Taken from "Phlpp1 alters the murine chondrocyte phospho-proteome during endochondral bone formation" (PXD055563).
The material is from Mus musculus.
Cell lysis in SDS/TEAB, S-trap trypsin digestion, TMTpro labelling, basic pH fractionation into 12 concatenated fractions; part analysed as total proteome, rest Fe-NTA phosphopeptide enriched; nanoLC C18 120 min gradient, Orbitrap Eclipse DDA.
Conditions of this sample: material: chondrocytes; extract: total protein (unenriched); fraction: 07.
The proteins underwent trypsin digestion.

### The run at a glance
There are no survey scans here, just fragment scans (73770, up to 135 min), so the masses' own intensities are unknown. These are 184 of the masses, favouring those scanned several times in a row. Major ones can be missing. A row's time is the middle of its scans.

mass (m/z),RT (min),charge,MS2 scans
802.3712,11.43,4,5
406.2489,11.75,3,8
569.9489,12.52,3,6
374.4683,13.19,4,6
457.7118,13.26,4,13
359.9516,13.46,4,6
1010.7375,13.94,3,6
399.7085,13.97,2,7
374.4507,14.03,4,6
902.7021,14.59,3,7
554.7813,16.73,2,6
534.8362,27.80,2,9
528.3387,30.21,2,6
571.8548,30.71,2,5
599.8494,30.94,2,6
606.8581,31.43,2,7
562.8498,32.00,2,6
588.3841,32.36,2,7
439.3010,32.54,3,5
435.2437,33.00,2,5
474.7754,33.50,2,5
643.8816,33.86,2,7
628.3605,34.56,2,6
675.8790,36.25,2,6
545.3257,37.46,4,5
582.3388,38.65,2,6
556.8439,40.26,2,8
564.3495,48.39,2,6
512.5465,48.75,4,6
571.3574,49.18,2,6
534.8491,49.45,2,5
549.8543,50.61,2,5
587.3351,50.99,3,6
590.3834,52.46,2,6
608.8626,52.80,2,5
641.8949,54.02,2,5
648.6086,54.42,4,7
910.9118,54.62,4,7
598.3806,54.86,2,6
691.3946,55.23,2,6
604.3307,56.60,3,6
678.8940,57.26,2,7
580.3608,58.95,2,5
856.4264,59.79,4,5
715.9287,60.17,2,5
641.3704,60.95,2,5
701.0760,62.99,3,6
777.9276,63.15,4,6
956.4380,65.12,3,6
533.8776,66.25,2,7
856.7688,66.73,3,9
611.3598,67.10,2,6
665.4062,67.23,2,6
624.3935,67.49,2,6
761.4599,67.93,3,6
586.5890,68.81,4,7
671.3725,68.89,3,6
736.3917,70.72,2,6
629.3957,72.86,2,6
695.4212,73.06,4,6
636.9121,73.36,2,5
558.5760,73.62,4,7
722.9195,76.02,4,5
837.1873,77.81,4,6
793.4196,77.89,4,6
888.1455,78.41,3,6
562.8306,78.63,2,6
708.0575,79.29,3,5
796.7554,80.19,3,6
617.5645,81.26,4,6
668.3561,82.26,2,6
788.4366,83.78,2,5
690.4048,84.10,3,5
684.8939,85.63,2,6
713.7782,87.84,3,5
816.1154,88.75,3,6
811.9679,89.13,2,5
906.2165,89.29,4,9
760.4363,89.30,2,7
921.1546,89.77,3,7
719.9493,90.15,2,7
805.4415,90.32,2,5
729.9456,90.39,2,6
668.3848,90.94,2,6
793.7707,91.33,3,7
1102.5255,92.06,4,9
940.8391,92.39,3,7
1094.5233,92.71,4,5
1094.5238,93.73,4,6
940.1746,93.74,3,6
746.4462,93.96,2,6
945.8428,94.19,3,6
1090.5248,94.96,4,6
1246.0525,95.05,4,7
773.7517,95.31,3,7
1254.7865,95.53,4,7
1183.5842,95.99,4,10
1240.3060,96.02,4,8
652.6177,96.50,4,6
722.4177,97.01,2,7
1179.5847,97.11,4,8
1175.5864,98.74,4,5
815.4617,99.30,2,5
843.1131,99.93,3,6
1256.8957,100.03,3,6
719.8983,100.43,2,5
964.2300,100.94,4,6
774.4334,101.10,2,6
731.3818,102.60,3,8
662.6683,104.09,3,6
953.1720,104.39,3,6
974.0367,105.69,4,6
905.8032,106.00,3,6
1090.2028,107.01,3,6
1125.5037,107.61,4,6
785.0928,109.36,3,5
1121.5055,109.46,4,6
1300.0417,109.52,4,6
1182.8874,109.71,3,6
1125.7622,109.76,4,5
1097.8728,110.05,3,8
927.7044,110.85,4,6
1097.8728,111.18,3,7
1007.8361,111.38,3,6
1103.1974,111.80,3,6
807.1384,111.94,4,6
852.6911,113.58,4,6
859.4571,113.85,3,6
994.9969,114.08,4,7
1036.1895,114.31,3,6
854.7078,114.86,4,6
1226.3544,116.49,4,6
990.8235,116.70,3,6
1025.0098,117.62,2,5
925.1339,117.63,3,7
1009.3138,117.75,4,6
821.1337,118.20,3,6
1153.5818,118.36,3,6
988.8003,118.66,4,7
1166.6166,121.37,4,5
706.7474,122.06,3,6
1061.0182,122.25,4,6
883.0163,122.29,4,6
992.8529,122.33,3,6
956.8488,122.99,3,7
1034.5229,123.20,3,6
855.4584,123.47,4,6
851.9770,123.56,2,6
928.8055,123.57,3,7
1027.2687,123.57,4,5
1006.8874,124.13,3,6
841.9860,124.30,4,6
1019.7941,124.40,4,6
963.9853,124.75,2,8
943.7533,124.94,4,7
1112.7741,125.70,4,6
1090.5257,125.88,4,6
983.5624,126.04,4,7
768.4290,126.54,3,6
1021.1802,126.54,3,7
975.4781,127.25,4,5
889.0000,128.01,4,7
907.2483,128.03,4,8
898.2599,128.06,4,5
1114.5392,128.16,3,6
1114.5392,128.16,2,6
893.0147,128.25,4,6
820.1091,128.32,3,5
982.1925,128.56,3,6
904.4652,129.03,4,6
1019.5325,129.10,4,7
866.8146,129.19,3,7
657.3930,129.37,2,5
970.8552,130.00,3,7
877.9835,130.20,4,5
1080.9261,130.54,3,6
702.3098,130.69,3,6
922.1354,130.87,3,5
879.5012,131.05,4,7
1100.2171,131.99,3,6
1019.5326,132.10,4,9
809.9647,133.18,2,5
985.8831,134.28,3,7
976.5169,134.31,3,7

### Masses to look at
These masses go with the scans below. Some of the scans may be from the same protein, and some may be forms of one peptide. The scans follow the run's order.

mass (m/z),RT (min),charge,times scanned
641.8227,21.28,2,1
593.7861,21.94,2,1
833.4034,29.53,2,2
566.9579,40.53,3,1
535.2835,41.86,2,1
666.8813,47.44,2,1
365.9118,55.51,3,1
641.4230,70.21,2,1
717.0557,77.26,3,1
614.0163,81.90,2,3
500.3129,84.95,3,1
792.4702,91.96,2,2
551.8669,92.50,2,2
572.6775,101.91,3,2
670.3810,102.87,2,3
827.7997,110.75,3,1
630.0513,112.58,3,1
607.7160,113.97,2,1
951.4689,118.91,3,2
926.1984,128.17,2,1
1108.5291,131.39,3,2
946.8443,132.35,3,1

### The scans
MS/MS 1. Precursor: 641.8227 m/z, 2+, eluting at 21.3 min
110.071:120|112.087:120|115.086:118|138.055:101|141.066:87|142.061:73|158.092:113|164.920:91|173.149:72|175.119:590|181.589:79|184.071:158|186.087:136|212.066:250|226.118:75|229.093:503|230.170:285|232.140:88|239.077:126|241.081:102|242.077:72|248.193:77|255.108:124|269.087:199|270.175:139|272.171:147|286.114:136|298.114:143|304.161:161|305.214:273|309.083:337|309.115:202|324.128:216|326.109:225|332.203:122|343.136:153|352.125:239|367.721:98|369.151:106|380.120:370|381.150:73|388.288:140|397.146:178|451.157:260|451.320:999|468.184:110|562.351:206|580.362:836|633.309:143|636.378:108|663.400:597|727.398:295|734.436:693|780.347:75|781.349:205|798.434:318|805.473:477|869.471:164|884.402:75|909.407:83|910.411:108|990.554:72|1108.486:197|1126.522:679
Call: NNGGAAAM(+15.99)EK(+304.21)
Confidence in the match: 99%
Other possibilities: none
Protein: Phosphoserine aminotransferase (Psat1, Q99K85)
What each peak is:
m/z 451.320: y1+
m/z 580.362: y2+
m/z 727.398: y3+
m/z 798.434: y4+
m/z 869.471: y5+
m/z 229.093: b2+
m/z 286.114: b3+
m/z 343.136: b4+
m/z 562.351: y2-H2O+
m/z 663.400: y3-CH4SO+
m/z 734.436: y4-CH4SO+
m/z 805.473: y5-CH4SO+
m/z 990.554: y8-CH4SO+
m/z 212.066: b2-NH3+
m/z 269.087: b3-NH3+
m/z 326.109: b4-NH3+
m/z 397.146: b5-NH3+
m/z 468.184: b6-NH3+
m/z 633.309: parent-NH3++
m/z 186.087: int GGA
m/z 305.214: tag ion

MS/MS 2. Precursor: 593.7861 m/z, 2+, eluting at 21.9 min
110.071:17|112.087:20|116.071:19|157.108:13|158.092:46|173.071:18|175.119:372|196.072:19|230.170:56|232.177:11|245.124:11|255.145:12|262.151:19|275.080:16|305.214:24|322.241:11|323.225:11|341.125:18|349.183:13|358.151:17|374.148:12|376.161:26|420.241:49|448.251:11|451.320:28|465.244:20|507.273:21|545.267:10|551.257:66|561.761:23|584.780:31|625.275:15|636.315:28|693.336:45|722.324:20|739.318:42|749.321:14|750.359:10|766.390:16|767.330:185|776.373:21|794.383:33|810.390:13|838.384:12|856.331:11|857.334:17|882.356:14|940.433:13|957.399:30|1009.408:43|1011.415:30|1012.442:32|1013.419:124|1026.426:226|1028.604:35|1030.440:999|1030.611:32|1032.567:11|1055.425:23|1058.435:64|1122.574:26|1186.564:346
Call: (+304.21)-C(+57.02)C(+57.02)NVSSR
Confidence in the match: 99%
Other possibilities: none
Protein: Ubiquitin carboxyl-terminal hydrolase 9X (Usp9x, P70398)
What each peak is:
m/z 175.119: y1+
m/z 262.151: y2+
m/z 349.183: y3+
m/z 448.251: y4+
m/z 722.324: y6+
m/z 465.244: b1+
m/z 625.275: b2+
m/z 739.318: b3+
m/z 838.384: b4+
m/z 1012.442: b6+
m/z 157.108: y1-H2O+
m/z 158.092: y1-NH3+
m/z 245.124: y2-NH3+
m/z 545.267: y5-NH3+
m/z 810.390: a4+
m/z 584.780: parent-H2O++
m/z 1186.564: parent+
m/z 112.087: R-NH3 immonium
m/z 305.214: tag ion

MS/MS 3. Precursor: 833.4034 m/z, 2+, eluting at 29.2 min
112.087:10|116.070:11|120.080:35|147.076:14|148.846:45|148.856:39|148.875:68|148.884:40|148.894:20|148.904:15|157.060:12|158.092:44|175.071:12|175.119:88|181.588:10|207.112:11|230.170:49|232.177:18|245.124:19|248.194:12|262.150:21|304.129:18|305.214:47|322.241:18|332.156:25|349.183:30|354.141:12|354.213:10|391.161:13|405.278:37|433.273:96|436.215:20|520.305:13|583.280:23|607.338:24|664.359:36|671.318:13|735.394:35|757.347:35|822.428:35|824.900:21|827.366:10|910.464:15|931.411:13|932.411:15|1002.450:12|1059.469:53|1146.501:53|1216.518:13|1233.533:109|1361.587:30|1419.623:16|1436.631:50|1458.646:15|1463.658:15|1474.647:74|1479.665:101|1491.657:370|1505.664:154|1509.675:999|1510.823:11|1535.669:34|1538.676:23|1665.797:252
Call: (+304.21)-QSSGASSSSFSSSR
Confidence in the match: 99%
Other possibilities: none
Protein: ATP-dependent RNA helicase DDX3X (Ddx3x, Q62167)
What each peak is:
m/z 175.119: y1+
m/z 262.150: y2+
m/z 349.183: y3+
m/z 436.215: y4+
m/z 583.280: y5+
m/z 757.347: y7+
m/z 931.411: y9+
m/z 1002.450: y10+
m/z 1059.469: y11+
m/z 1146.501: y12+
m/z 1233.533: y13+
m/z 433.273: b1+
m/z 520.305: b2+
m/z 607.338: b3+
m/z 664.359: b4+
m/z 735.394: b5+
m/z 822.428: b6+
m/z 158.092: y1-NH3+
m/z 245.124: y2-NH3+
m/z 332.156: y3-NH3+
m/z 1474.647: b13-NH3+
m/z 405.278: a1+
m/z 1665.797: parent+
m/z 112.087: R-NH3 immonium
m/z 120.080: F immonium
m/z 305.214: tag ion
m/z 932.411: y9+ iso1

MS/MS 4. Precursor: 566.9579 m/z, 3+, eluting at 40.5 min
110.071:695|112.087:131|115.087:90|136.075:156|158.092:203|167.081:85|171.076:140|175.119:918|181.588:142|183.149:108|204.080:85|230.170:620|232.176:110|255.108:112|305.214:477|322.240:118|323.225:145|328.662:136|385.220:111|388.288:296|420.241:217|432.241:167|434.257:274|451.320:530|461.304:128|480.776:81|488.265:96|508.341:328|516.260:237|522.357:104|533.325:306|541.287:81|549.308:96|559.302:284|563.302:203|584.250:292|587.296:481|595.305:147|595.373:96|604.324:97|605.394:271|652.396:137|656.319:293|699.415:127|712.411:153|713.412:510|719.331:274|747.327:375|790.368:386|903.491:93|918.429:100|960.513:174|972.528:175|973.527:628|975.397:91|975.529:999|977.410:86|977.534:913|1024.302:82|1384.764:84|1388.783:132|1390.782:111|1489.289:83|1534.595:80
Call: RDLMAC(+57.02)AQTGSGK(+304.21)
Confidence in the match: 99%
Other possibilities: none
Protein: ATP-dependent RNA helicase DDX3X (Ddx3x, Q62167) (or a close relative)
What each peak is:
m/z 451.320: y1+
m/z 508.341: y2+
m/z 595.373: y3+
m/z 652.396: y4+
m/z 385.220: b3+
m/z 516.260: b4+
m/z 587.296: b5+
m/z 747.327: b6+
m/z 255.108: b2-NH3+
m/z 488.265: a4+
m/z 559.302: a5+
m/z 719.331: a6+
m/z 112.087: R-NH3 immonium
m/z 305.214: tag ion

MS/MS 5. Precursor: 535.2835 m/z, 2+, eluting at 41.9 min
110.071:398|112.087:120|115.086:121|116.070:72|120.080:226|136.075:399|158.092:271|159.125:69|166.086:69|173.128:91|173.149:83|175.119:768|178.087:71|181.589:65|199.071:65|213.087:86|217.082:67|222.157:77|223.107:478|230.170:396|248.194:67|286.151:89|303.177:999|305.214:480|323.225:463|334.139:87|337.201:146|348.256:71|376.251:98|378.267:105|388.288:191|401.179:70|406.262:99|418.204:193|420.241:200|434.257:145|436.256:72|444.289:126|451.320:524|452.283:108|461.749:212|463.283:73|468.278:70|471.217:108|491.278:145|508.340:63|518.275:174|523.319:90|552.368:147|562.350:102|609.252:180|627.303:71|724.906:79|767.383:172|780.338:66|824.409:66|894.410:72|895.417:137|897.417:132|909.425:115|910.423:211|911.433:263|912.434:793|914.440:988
Call: (+304.21)-FAEDGAR
Confidence in the match: 99%
Other possibilities: none
Protein: Frizzled-1 (Fzd1, O70421)
What each peak is:
m/z 175.119: y1+
m/z 303.177: y3+
m/z 418.204: y4+
m/z 452.283: b1+
m/z 523.319: b2+
m/z 767.383: b4+
m/z 824.409: b5+
m/z 158.092: y1-NH3+
m/z 286.151: y3-NH3+
m/z 401.179: y4-NH3+
m/z 112.087: R-NH3 immonium
m/z 120.080: F immonium
m/z 305.214: tag ion

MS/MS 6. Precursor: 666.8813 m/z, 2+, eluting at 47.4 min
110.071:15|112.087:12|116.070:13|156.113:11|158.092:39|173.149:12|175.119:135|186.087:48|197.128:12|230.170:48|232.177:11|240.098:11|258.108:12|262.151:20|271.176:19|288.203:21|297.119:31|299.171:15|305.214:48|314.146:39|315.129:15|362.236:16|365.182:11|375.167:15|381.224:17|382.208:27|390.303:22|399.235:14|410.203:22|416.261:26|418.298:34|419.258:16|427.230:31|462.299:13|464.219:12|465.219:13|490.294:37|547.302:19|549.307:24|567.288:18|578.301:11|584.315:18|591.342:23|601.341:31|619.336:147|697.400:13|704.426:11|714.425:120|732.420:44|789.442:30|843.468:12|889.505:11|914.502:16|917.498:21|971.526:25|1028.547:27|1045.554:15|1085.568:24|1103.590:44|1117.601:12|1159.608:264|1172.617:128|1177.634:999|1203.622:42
Call: (+304.21)-GGAEIGQQIR
Confidence in the match: 99%
Other possibilities: none
Protein: ATP-dependent RNA helicase DDX3X (Ddx3x, Q62167)
What each peak is:
m/z 175.119: y1+
m/z 288.203: y2+
m/z 416.261: y3+
m/z 601.341: y5+
m/z 714.425: y6+
m/z 843.468: y7+
m/z 914.502: y8+
m/z 971.526: y9+
m/z 362.236: b1+
m/z 419.258: b2+
m/z 490.294: b3+
m/z 619.336: b4+
m/z 732.420: b5+
m/z 789.442: b6+
m/z 917.498: b7+
m/z 1045.554: b8+
m/z 158.092: y1-NH3+
m/z 271.176: y2-NH3+
m/z 399.235: y3-NH3+
m/z 584.315: y5-NH3+
m/z 697.400: y6-NH3+
m/z 462.299: a3+
m/z 591.342: a4+
m/z 704.426: a5+
m/z 889.505: a7+
m/z 240.098: int GAE-H2O
m/z 258.108: int GAE
m/z 299.171: int IGQ
m/z 314.146: int GQQ
m/z 427.230: int IGQQ
m/z 112.087: R-NH3 immonium
m/z 305.214: tag ion

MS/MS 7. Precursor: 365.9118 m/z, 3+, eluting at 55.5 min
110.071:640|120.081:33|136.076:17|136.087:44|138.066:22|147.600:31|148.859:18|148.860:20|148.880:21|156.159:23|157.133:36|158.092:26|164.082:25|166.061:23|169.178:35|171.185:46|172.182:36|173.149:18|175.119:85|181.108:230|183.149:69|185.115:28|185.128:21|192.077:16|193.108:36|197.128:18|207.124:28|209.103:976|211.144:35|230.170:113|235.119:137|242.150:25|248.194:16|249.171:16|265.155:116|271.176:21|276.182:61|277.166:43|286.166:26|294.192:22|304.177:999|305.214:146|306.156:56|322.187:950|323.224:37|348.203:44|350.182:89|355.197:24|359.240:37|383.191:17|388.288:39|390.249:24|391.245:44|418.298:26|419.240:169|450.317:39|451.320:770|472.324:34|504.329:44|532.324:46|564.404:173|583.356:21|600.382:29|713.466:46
Call: HAIPIIK(+304.21)
Confidence in the match: 95%
Other possibilities: none
Protein: ATP-dependent RNA helicase DDX3X (Ddx3x, Q62167) (or a close relative)
What each peak is:
m/z 451.320: y1+
m/z 564.404: y2+
m/z 209.103: b2+
m/z 322.187: b3+
m/z 419.240: b4+
m/z 532.324: b5+
m/z 304.177: b3-H2O+
m/z 181.108: a2+
m/z 294.192: a3+
m/z 391.245: a4+
m/z 504.329: a5+
m/z 157.133: int AI-CO
m/z 183.149: int IP-CO
m/z 185.128: int AI
m/z 211.144: int IP
m/z 110.071: H immonium
m/z 305.214: tag ion

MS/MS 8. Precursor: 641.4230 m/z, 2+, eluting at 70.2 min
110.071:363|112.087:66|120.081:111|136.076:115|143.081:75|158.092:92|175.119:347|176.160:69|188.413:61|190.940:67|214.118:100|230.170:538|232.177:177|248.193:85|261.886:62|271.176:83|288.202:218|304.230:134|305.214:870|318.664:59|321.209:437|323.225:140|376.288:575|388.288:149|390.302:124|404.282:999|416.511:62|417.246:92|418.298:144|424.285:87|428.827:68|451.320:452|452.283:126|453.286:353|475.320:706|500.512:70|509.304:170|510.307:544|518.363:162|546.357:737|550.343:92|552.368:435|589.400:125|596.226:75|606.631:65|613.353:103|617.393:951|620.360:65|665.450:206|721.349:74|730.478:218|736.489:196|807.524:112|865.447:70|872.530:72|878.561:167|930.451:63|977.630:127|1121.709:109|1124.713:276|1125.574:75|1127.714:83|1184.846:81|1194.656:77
Call: (+304.21)-VAAALTK(+304.21)
Confidence in the match: 85%
Other possibilities: (+304.21)-VAAAITK(+304.21), probability 10%
The sequence fits with Ile and with Leu.
Protein: Hemoglobin subunit alpha (HBA, P01966, Bos taurus) (or a close relative), a common contaminant
What each peak is (top candidate):
m/z 451.320: y1+
m/z 552.368: y2+
m/z 665.450: y3+
m/z 736.489: y4+
m/z 807.524: y5+
m/z 878.561: y6+
m/z 404.282: b1+
m/z 475.320: b2+
m/z 546.357: b3+
m/z 617.393: b4+
m/z 730.478: b5+
m/z 376.288: a1+
m/z 518.363: a3+
m/z 589.400: a4+
m/z 143.081: int AA
m/z 214.118: int AAA
m/z 305.214: tag ion

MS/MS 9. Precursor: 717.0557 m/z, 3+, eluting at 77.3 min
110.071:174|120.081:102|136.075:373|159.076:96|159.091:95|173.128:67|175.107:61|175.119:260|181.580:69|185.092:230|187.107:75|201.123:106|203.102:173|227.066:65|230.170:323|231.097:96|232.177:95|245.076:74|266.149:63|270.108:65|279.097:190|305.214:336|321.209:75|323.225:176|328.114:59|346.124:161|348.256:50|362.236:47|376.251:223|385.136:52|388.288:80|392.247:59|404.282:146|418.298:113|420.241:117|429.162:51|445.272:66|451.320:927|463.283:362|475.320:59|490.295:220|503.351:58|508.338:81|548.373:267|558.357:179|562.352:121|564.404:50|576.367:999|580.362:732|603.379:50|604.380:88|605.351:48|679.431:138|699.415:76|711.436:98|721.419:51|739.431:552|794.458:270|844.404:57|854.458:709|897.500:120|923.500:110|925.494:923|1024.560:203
Call: (+304.21)-ASLYN(+0.98)AVTTEDVEK(+304.21)
Confidence in the match: 99%
Other possibilities: none
Protein: Phosphoserine aminotransferase (Psat1, Q99K85)
What each peak is:
m/z 451.320: y1+
m/z 580.362: y2+
m/z 679.431: y3+
m/z 794.458: y4+
m/z 923.500: y5+
m/z 376.251: b1+
m/z 463.283: b2+
m/z 576.367: b3+
m/z 739.431: b4+
m/z 854.458: b5+
m/z 925.494: b6+
m/z 1024.560: b7+
m/z 562.352: y2-H2O+
m/z 445.272: b2-H2O+
m/z 558.357: b3-H2O+
m/z 721.419: b4-H2O+
m/z 348.256: a1+
m/z 548.373: a3+
m/z 711.436: a4+
m/z 897.500: a6+
m/z 173.128: int SL-CO
m/z 175.107: int TT-CO
m/z 185.092: int TT-H2O
m/z 201.123: int SL
m/z 203.102: int TT
m/z 227.066: int ED-H2O
m/z 231.097: int TE
m/z 245.076: int ED
m/z 279.097: int YN(+0.98)
m/z 328.114: int TED-H2O
m/z 346.124: int TED
m/z 136.075: Y immonium
m/z 305.214: tag ion

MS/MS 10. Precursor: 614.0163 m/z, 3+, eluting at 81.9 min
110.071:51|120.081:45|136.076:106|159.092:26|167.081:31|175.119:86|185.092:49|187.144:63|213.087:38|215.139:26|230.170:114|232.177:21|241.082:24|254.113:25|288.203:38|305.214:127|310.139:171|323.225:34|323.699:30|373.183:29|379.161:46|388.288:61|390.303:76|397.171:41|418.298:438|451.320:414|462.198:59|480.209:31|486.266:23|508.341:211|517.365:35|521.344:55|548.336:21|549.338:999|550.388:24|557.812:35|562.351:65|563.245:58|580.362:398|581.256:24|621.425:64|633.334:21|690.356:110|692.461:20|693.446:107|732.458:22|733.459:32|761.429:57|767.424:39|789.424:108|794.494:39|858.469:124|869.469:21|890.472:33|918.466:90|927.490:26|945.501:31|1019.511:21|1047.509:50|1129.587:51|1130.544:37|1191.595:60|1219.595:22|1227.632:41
Call: (+304.21)-LMPPDSTTIEK(+304.21)
Confidence in the match: 99%
Other possibilities: none
Protein: Ubiquitin carboxyl-terminal hydrolase 9X (Usp9x, P70398)
What each peak is:
m/z 451.320: y1+
m/z 580.362: y2+
m/z 693.446: y3+
m/z 794.494: y4+
m/z 418.298: b1+
m/z 549.338: b2+
m/z 858.469: b5+
m/z 945.501: b6+
m/z 562.351: y2-H2O+
m/z 927.490: b6-H2O+
m/z 1129.587: b8-H2O+
m/z 390.303: a1+
m/z 521.344: a2+
m/z 185.092: int PD-CO
m/z 187.144: int TI-CO
m/z 213.087: int PD
m/z 215.139: int TI
m/z 310.139: int PPD
m/z 397.171: int PPDS
m/z 305.214: tag ion

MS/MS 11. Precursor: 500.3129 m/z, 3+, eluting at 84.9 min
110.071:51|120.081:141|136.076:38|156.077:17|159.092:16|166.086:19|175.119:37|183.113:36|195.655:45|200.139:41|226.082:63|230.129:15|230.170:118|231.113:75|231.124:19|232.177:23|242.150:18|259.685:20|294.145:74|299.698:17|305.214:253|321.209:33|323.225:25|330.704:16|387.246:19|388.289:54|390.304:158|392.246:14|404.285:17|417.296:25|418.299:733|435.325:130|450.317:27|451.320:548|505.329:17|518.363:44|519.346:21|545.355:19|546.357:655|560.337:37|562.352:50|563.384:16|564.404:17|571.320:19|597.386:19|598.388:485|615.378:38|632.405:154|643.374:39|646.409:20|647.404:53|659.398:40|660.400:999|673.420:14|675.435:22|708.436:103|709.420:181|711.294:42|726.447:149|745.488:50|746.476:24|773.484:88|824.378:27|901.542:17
Call: (+304.21)-LQNIQFK(+304.21)
Confidence in the match: 99%
Other possibilities: none
Protein: Short-chain specific acyl-CoA dehydrogenase, mitochondrial (Acads, Q07417)
What each peak is:
m/z 451.320: y1+
m/z 598.388: y2+
m/z 299.698: y2++
m/z 726.447: y3+
m/z 418.299: b1+
m/z 546.357: b2+
m/z 660.400: b3+
m/z 773.484: b4+
m/z 901.542: b5+
m/z 708.436: y3-H2O+
m/z 709.420: y3-NH3+
m/z 643.374: b3-NH3+
m/z 390.304: a1+
m/z 518.363: a2+
m/z 632.405: a3+
m/z 745.488: a4+
m/z 242.150: int IQ
m/z 120.081: F immonium
m/z 305.214: tag ion

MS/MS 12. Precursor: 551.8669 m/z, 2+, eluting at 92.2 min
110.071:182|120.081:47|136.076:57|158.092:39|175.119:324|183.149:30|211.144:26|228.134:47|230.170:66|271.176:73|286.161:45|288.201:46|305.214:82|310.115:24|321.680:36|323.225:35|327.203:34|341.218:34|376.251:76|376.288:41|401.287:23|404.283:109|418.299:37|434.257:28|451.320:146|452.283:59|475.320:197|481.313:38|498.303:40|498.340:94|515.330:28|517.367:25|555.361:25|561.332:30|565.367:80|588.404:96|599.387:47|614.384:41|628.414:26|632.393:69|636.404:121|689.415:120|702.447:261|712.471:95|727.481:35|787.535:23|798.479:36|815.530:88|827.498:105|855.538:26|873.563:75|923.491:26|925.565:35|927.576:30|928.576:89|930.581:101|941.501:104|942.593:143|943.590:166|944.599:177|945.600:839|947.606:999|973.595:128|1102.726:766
Call: (+304.21)-AVLNLLR
Confidence in the match: 95%
Other possibilities: none
Protein: Ubiquitin carboxyl-terminal hydrolase 9X (Usp9x, P70398) (or a close relative)
What each peak is:
m/z 175.119: y1+
m/z 288.201: y2+
m/z 401.287: y3+
m/z 515.330: y4+
m/z 628.414: y5+
m/z 727.481: y6+
m/z 376.251: b1+
m/z 475.320: b2+
m/z 588.404: b3+
m/z 702.447: b4+
m/z 815.530: b5+
m/z 158.092: y1-NH3+
m/z 271.176: y2-NH3+
m/z 498.303: y4-NH3+
m/z 787.535: a5+
m/z 1102.726: parent+
m/z 305.214: tag ion

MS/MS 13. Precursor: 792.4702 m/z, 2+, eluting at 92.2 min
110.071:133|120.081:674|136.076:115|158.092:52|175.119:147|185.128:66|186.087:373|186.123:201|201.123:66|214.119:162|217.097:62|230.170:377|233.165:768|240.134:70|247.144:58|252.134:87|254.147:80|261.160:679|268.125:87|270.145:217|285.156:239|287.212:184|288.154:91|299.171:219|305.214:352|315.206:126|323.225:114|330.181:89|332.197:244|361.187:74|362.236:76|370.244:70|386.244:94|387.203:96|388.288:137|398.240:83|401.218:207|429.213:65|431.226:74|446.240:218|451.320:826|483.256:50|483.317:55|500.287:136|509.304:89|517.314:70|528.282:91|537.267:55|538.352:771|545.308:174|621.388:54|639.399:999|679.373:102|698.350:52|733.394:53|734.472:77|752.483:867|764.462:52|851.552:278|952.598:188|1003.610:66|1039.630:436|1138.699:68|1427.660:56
Call: FLANVSTVLTSK(+304.21)
Confidence in the match: 99%
Other possibilities: none
Protein: Hemoglobin subunit alpha (HBA, P01966, Bos taurus) (or a close relative), a common contaminant
What each peak is:
m/z 451.320: y1+
m/z 538.352: y2+
m/z 639.399: y3+
m/z 752.483: y4+
m/z 851.552: y5+
m/z 952.598: y6+
m/z 1039.630: y7+
m/z 1138.699: y8+
m/z 261.160: b2+
m/z 332.197: b3+
m/z 446.240: b4+
m/z 545.308: b5+
m/z 733.394: b7+
m/z 621.388: y3-H2O+
m/z 734.472: y4-H2O+
m/z 429.213: b4-NH3+
m/z 528.282: b5-NH3+
m/z 233.165: a2+
m/z 517.314: a5+
m/z 158.092: int AN-CO
m/z 185.128: int LA
m/z 186.087: int AN
m/z 186.123: int NV-CO
m/z 201.123: int TV
m/z 214.119: int NV
m/z 270.145: int VST-H2O
m/z 285.156: int ANV
m/z 288.154: int VST
m/z 299.171: int LAN
m/z 398.240: int LANV
m/z 120.081: F immonium
m/z 305.214: tag ion

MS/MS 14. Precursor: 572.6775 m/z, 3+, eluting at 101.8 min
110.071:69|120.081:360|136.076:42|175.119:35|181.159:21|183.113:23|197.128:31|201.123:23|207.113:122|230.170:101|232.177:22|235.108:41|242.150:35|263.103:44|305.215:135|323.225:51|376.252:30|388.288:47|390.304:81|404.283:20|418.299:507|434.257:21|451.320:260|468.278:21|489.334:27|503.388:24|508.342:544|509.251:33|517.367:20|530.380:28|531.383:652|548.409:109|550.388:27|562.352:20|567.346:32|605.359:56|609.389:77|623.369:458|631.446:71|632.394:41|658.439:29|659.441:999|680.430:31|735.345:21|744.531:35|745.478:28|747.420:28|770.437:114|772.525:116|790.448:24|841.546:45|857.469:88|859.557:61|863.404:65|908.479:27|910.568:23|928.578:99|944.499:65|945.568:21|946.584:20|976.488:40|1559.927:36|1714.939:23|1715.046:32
Call: (+304.21)-LLQISSFN(+0.98)GK(+304.21)
Confidence in the match: 99%
Other possibilities: none
Protein: Ubiquitin carboxyl-terminal hydrolase 9X (Usp9x, P70398) (or a close relative)
What each peak is:
m/z 451.320: y1+
m/z 508.342: y2+
m/z 623.369: y3+
m/z 770.437: y4+
m/z 857.469: y5+
m/z 944.499: y6+
m/z 418.299: b1+
m/z 531.383: b2+
m/z 659.441: b3+
m/z 772.525: b4+
m/z 859.557: b5+
m/z 946.584: b6+
m/z 605.359: y3-H2O+
m/z 841.546: b5-H2O+
m/z 928.578: b6-H2O+
m/z 390.304: a1+
m/z 503.388: a2+
m/z 631.446: a3+
m/z 744.531: a4+
m/z 183.113: int IS-H2O
m/z 201.123: int IS
m/z 207.113: int SF-CO
m/z 235.108: int SF
m/z 242.150: int LQ
m/z 263.103: int FN(+0.98)
m/z 120.081: F immonium
m/z 305.215: tag ion

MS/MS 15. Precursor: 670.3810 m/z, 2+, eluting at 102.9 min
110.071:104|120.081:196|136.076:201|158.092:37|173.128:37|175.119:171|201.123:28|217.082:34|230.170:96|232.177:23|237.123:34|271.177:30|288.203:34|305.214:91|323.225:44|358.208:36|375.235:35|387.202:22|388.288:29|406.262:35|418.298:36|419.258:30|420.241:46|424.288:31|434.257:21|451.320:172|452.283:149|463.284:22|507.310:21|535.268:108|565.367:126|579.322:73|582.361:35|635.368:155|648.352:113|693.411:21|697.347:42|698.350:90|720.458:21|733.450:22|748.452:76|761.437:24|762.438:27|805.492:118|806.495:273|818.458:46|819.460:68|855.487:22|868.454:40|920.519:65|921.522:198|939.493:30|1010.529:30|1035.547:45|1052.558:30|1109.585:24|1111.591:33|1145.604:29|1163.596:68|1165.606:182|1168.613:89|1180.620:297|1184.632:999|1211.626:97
Call: (+304.21)-DDLLGFSLR
Confidence in the match: 99%
Other possibilities: none
Protein: Phosphoserine aminotransferase (Psat1, Q99K85)
What each peak is:
m/z 175.119: y1+
m/z 288.203: y2+
m/z 375.235: y3+
m/z 579.322: y5+
m/z 805.492: y7+
m/z 920.519: y8+
m/z 420.241: b1+
m/z 535.268: b2+
m/z 648.352: b3+
m/z 761.437: b4+
m/z 818.458: b5+
m/z 1052.558: b7+
m/z 158.092: y1-NH3+
m/z 271.177: y2-NH3+
m/z 358.208: y3-NH3+
m/z 120.081: F immonium
m/z 305.214: tag ion

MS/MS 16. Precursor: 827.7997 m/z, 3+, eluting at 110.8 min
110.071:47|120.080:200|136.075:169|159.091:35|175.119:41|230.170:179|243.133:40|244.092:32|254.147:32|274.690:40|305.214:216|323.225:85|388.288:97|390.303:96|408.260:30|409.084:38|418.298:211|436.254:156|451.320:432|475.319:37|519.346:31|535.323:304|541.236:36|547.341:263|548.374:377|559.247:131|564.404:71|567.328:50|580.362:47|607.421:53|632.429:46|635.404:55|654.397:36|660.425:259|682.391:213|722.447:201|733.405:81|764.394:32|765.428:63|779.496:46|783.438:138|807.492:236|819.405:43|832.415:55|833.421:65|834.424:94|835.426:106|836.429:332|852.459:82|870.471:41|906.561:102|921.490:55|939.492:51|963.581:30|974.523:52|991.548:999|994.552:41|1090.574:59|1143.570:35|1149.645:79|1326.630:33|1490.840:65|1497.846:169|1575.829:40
Call: (+304.21)-IELFVGGELIDPGDDRK(+304.21)
Confidence in the match: 99%
Other possibilities: none
Protein: Ubiquitin carboxyl-terminal hydrolase 9X (Usp9x, P70398)
What each peak is:
m/z 451.320: y1+
m/z 607.421: y2+
m/z 722.447: y3+
m/z 991.548: y6+
m/z 1575.829: y12+
m/z 418.298: b1+
m/z 547.341: b2+
m/z 660.425: b3+
m/z 807.492: b4+
m/z 906.561: b5+
m/z 963.581: b6+
m/z 1149.645: b8+
m/z 1490.840: b11+
m/z 974.523: y6-NH3+
m/z 390.303: a1+
m/z 519.346: a2+
m/z 632.429: a3+
m/z 779.496: a4+
m/z 243.133: int EL
m/z 244.092: int GGE
m/z 541.236: int PGDDR
m/z 120.080: F immonium
m/z 305.214: tag ion

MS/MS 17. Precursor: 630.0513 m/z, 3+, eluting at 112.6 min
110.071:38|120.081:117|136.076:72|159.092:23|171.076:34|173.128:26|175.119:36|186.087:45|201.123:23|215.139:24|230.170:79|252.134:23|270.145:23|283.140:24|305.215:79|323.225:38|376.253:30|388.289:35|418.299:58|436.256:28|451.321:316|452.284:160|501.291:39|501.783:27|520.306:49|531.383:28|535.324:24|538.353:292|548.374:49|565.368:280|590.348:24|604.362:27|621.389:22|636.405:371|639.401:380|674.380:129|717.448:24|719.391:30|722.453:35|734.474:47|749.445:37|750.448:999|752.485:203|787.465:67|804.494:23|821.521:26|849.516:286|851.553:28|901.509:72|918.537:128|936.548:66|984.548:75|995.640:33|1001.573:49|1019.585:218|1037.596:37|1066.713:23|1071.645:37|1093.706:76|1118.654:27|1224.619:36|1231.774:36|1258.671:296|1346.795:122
Compared with scan 13, the neutral mass is about 304.21 Da heavier. Recurring here: scan 13's y1+, y2+, y3+, y4+ and y5+. Shifted by that mass: that scan's b2+ to 565.368, b3+ to 636.405, b4+ to 750.448, b5+ to 849.516, b7+ to 1037.596.
Call: (+304.21)-FLANVSTVLTSK(+304.21)
Confidence in the match: 99%
Other possibilities: none
Protein: Hemoglobin subunit alpha (HBA, P01966, Bos taurus) (or a close relative), a common contaminant
What each peak is:
m/z 451.321: y1+
m/z 538.353: y2+
m/z 639.401: y3+
m/z 752.485: y4+
m/z 851.553: y5+
m/z 452.284: b1+
m/z 565.368: b2+
m/z 636.405: b3+
m/z 750.448: b4+
m/z 849.516: b5+
m/z 936.548: b6+
m/z 1037.596: b7+
m/z 621.389: y3-H2O+
m/z 734.474: y4-H2O+
m/z 918.537: b6-H2O+
m/z 1019.585: b7-H2O+
m/z 1118.654: b8-H2O+
m/z 722.453: a4+
m/z 821.521: a5+
m/z 173.128: int TV-CO
m/z 186.087: int AN
m/z 201.123: int TV
m/z 215.139: int LT
m/z 120.081: F immonium
m/z 305.215: tag ion

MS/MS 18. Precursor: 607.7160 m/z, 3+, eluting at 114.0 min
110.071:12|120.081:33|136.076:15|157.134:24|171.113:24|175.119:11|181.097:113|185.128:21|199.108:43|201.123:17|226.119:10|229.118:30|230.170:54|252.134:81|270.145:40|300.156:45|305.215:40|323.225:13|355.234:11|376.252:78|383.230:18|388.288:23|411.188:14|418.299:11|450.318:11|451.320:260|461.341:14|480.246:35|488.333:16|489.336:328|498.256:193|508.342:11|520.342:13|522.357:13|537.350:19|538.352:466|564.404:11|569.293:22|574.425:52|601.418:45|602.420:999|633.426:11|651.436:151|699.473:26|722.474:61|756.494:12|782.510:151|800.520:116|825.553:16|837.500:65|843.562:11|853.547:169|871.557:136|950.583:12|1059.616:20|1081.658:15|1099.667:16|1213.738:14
Call: (+304.21)-ALIPTALDALSK(+304.21)
Confidence in the match: 99%
Other possibilities: none
Protein: Ubiquitin carboxyl-terminal hydrolase 9X (Usp9x, P70398)
What each peak is:
m/z 451.320: y1+
m/z 538.352: y2+
m/z 651.436: y3+
m/z 722.474: y4+
m/z 837.500: y5+
m/z 950.583: y6+
m/z 376.252: b1+
m/z 489.336: b2+
m/z 602.420: b3+
m/z 699.473: b4+
m/z 800.520: b5+
m/z 871.557: b6+
m/z 1099.667: b8+
m/z 520.342: y2-H2O+
m/z 633.426: y3-H2O+
m/z 782.510: b5-H2O+
m/z 853.547: b6-H2O+
m/z 1081.658: b8-H2O+
m/z 461.341: a2+
m/z 574.425: a3+
m/z 843.562: a6+
m/z 157.134: int AL-CO
m/z 171.113: int PT-CO
m/z 181.097: int PT-H2O
m/z 185.128: int AL
m/z 199.108: int PT
m/z 201.123: int LS
m/z 229.118: int LD
m/z 252.134: int PTA-H2O
m/z 270.145: int PTA
m/z 300.156: int ALD
m/z 383.230: int IPTA
m/z 498.256: int PTALD
m/z 569.293: int PTALDA
m/z 305.215: tag ion

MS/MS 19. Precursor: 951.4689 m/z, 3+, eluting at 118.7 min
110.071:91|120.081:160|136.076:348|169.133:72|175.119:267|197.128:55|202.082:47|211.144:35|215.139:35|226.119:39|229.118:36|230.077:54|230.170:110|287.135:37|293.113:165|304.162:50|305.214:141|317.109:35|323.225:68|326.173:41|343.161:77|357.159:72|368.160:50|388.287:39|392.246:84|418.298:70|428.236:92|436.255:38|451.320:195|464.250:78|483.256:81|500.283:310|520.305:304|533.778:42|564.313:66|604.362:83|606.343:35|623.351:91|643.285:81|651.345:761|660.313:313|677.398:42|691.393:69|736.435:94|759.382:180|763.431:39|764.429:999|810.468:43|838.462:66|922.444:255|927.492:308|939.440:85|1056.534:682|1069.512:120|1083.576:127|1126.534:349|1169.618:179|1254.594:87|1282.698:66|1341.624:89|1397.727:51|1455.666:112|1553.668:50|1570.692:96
Call: (+304.21)-SQMIYEIIDNSQGFYVC(+57.02)PVER
Confidence in the match: 99%
Other possibilities: none
Protein: Phosphoserine aminotransferase (Psat1, Q99K85)
What each peak is:
m/z 175.119: y1+
m/z 304.162: y2+
m/z 500.283: y4+
m/z 660.313: y5+
m/z 759.382: y6+
m/z 922.444: y7+
m/z 1069.512: y8+
m/z 1126.534: y9+
m/z 1254.594: y10+
m/z 1341.624: y11+
m/z 1455.666: y12+
m/z 1570.692: y13+
m/z 392.246: b1+
m/z 520.305: b2+
m/z 651.345: b3+
m/z 764.429: b4+
m/z 927.492: b5+
m/z 1056.534: b6+
m/z 1169.618: b7+
m/z 1282.698: b8+
m/z 1397.727: b9+
m/z 287.135: y2-NH3+
m/z 483.256: y4-NH3+
m/z 643.285: y5-NH3+
m/z 1553.668: y13-NH3+
m/z 623.351: a3+
m/z 736.435: a4+
m/z 169.133: int PV-CO
m/z 197.128: int PV
m/z 202.082: int NS
m/z 229.118: int ID
m/z 230.077: int DN
m/z 293.113: int YE
m/z 317.109: int DNS
m/z 326.173: int PVE
m/z 343.161: int IDN
m/z 357.159: int VC(+57.02)P
m/z 368.160: int GFY
m/z 120.081: F immonium
m/z 136.076: Y immonium
m/z 305.214: tag ion

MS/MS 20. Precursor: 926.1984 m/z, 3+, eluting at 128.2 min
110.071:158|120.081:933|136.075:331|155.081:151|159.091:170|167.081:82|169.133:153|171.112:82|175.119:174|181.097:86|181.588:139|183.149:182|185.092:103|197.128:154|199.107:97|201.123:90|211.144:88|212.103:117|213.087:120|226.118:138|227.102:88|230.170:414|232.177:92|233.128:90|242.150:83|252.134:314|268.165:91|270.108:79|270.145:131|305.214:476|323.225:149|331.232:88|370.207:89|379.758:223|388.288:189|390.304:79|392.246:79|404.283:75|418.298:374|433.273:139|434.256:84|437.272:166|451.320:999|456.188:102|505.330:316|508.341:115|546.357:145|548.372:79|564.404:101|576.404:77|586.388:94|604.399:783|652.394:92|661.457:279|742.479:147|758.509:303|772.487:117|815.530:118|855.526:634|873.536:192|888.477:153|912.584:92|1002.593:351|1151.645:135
Call: (+304.21)-LSVPATFMLVSLDEGPGPPIK(+304.21)
Confidence in the match: 99%
Other possibilities: none
Protein: Ubiquitin carboxyl-terminal hydrolase 9X (Usp9x, P70398)
What each peak is:
m/z 451.320: y1+
m/z 564.404: y2+
m/z 661.457: y3+
m/z 331.232: y3++
m/z 758.509: y4+
m/z 379.758: y4++
m/z 815.530: y5+
m/z 912.584: y6+
m/z 418.298: b1+
m/z 505.330: b2+
m/z 604.399: b3+
m/z 772.487: b5+
m/z 873.536: b6+
m/z 1151.645: b8+
m/z 586.388: b3-H2O+
m/z 855.526: b6-H2O+
m/z 1002.593: b7-H2O+
m/z 390.304: a1+
m/z 576.404: a3+
m/z 155.081: int GP
m/z 169.133: int VP-CO
m/z 183.149: int PI-CO
m/z 197.128: int VP
m/z 201.123: int SL
m/z 211.144: int PI
m/z 212.103: int GPG
m/z 252.134: int PGP
m/z 268.165: int VPA
m/z 270.145: int PAT
m/z 120.081: F immonium
m/z 305.214: tag ion

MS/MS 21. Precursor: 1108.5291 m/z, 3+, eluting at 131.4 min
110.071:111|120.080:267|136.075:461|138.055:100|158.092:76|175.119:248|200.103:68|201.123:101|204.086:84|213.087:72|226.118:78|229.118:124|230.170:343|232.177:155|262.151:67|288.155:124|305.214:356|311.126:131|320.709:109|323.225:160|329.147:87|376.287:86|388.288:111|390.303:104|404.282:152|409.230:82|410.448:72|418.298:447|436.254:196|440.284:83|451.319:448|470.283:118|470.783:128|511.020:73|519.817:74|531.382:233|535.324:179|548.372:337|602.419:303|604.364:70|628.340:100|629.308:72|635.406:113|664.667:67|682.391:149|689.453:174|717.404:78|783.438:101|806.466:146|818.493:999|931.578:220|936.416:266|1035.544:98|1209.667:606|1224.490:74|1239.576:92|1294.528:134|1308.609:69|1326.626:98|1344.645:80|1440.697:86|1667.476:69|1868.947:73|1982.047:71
Call: (+304.21)-LLASEIYDILQSSN(+0.98)LADGDSFNEM(+15.99)NSR
Confidence in the match: 35%
Other possibilities: (+304.21)-LLASEIYDILQSSNLADGDSFN(+0.98)EM(+15.99)NSR, probability 25%; (+304.21)-LLASEIYDILQSSNLADGDSFNEM(+15.99)N(+0.98)SR, probability 15%; (+304.21)-LLASEIYDILQ(+0.98)SSNLADGDSFNEM(+15.99)NSR, probability 10%
Protein: Armadillo repeat-containing protein 1 (Armc1, Q9D7A8)
What each peak is (top candidate):
m/z 175.119: y1+
m/z 262.151: y2+
m/z 418.298: b1+
m/z 531.382: b2+
m/z 602.419: b3+
m/z 689.453: b4+
m/z 818.493: b5+
m/z 931.578: b6+
m/z 1209.667: b8+
m/z 158.092: y1-NH3+
m/z 936.416: y8-CH4SO+
m/z 1294.528: y12-CH4SO+
m/z 390.303: a1+
m/z 120.080: F immonium
m/z 136.075: Y immonium
m/z 305.214: tag ion

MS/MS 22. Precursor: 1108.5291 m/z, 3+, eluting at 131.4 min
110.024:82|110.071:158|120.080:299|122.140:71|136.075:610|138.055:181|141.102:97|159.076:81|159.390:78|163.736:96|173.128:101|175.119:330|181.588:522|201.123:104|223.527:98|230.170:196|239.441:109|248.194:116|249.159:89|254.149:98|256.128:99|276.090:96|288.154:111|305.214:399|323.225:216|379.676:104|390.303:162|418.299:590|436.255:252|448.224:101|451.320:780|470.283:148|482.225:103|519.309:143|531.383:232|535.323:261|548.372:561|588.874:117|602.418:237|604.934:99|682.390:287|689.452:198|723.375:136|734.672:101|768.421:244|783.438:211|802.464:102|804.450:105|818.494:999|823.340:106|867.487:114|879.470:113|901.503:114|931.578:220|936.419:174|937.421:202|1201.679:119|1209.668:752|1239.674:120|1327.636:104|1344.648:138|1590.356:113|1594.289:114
Call: (+304.21)-LLASEIYDILQSSN(+0.98)LADGDSFNEM(+15.99)NSR
Confidence in the match: 35%
Other possibilities: (+304.21)-LLASEIYDILQSSNLADGDSFN(+0.98)EM(+15.99)NSR, probability 25%; (+304.21)-LLASEIYDILQ(+0.98)SSNLADGDSFNEM(+15.99)NSR, probability 10%; (+304.21)-LLASEIYDILQSSNLADGDSFNEM(+15.99)N(+0.98)SR, probability 5%
Protein: Armadillo repeat-containing protein 1 (Armc1, Q9D7A8), if the peptide is right
What each peak is (top candidate):
m/z 175.119: y1+
m/z 418.299: b1+
m/z 531.383: b2+
m/z 602.418: b3+
m/z 689.452: b4+
m/z 818.494: b5+
m/z 931.578: b6+
m/z 1209.668: b8+
m/z 936.419: y8-CH4SO+
m/z 390.303: a1+
m/z 120.080: F immonium
m/z 136.075: Y immonium
m/z 305.214: tag ion
m/z 937.421: y8-CH4SO+ iso1

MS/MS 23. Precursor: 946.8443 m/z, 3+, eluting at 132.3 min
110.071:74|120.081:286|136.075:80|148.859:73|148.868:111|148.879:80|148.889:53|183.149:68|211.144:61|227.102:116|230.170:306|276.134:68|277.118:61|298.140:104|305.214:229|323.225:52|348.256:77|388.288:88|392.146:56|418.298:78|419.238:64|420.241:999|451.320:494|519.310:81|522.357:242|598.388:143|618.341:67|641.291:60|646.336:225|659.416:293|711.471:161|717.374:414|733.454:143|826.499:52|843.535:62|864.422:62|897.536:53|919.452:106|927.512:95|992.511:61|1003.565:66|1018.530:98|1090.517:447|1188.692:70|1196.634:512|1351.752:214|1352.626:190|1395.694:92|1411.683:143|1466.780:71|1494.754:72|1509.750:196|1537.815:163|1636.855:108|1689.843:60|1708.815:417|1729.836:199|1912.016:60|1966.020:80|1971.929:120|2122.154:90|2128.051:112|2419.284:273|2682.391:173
Call: (+304.21)-DPEAPIFQVADYGIVADLFK(+304.21) with a sodium ion in place of a proton (+21.982 Da); the site is not settled
Confidence in the match: 90%
Other possibilities: none
Protein: Electron transfer flavoprotein subunit alpha, mitochondrial (Etfa, Q99LC5)
What each peak is:
m/z 451.320: y1+
m/z 598.388: y2+
m/z 711.471: y3+
m/z 826.499: y4+
m/z 897.536: y5+
m/z 1466.780: y10+
m/z 1537.815: y11+
m/z 1912.016: y14+
m/z 2122.154: y16+
m/z 2419.284: y19+
m/z 420.241: b1+
m/z 646.336: b3+
m/z 717.374: b4+
m/z 927.512: b6+
m/z 1509.750: b11+
m/z 1729.836: b13+
m/z 2128.051: b17+
m/z 618.341: a3+
m/z 183.149: int PI-CO
m/z 211.144: int PI
m/z 227.102: int PE
m/z 276.134: int FQ
m/z 298.140: int PEA
m/z 120.081: F immonium
m/z 136.075: Y immonium
m/z 305.214: tag ion

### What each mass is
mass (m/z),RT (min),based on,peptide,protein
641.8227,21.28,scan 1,NNGGAAAM(+15.99)EK(+304.21),Psat1
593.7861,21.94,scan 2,(+304.21)-C(+57.02)C(+57.02)NVSSR,Usp9x
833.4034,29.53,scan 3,(+304.21)-QSSGASSSSFSSSR,Ddx3x
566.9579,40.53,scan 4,RDLMAC(+57.02)AQTGSGK(+304.21),Ddx3x (or a close relative)
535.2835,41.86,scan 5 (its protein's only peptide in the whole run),(+304.21)-FAEDGAR,Fzd1 (rests on one peptide)
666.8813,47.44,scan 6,(+304.21)-GGAEIGQQIR,Ddx3x
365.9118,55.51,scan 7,HAIPIIK(+304.21),Ddx3x (or a close relative)
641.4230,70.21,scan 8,(+304.21)-VAAALTK(+304.21),"HBA of Bos taurus (or a close relative), a contaminant"
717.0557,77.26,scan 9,(+304.21)-ASLYN(+0.98)AVTTEDVEK(+304.21),Psat1
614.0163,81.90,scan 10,(+304.21)-LMPPDSTTIEK(+304.21),Usp9x
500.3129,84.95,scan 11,(+304.21)-LQNIQFK(+304.21),Acads
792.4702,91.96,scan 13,FLANVSTVLTSK(+304.21),"HBA of Bos taurus (or a close relative), a contaminant"
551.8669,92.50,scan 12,(+304.21)-AVLNLLR,Usp9x (or a close relative)
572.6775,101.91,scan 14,(+304.21)-LLQISSFN(+0.98)GK(+304.21),Usp9x (or a close relative)
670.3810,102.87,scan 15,(+304.21)-DDLLGFSLR,Psat1
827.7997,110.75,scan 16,(+304.21)-IELFVGGELIDPGDDRK(+304.21),Usp9x
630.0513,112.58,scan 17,(+304.21)-FLANVSTVLTSK(+304.21),"HBA of Bos taurus (or a close relative), a contaminant"
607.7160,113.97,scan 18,(+304.21)-ALIPTALDALSK(+304.21),Usp9x
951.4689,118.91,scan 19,(+304.21)-SQMIYEIIDNSQGFYVC(+57.02)PVER,Psat1
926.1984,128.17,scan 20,(+304.21)-LSVPATFMLVSLDEGPGPPIK(+304.21),Usp9x
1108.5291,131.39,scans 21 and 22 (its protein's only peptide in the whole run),(+304.21)-LLASEIYDILQSSN(+0.98)LADGDSFNEM(+15.99)NSR (uncertain),Armc1 (rests on one peptide)
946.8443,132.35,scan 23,(+304.21)-DPEAPIFQVADYGIVADLFK(+304.21) with a sodium ion in place of a proton (+21.982 Da); the site is not settled,Etfa

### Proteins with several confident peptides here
- Scans 1, 9, 15 and 19: 4 peptides of Phosphoserine aminotransferase (Psat1, Q99K85). These scans cover residues 214-222, 260-269, 275-295 and 343-356 of its 370 residues.
- Scans 2, 10, 12, 14, 16, 18 and 20: 7 peptides of Ubiquitin carboxyl-terminal hydrolase 9X (Usp9x, P70398). These scans cover residues 342-351, 932-948, 1046-1056, 1297-1308, 2159-2165, 2199-2219 and 2238-2244 of its 2559 residues. 2 of the peptides could also come from a close relative.
- Scans 3, 4, 6 and 7: 4 peptides of ATP-dependent RNA helicase DDX3X (Ddx3x, Q62167). These scans cover residues 209-215, 218-230, 302-311 and 604-617 of its 662 residues. 2 of the peptides could also come from a close relative.
- Scans 8, 13 and 17: 2 peptides of Hemoglobin subunit alpha (HBA, P01966, Bos taurus), a common contaminant. These scans cover residues 63-69 and 129-140 of its 142 residues.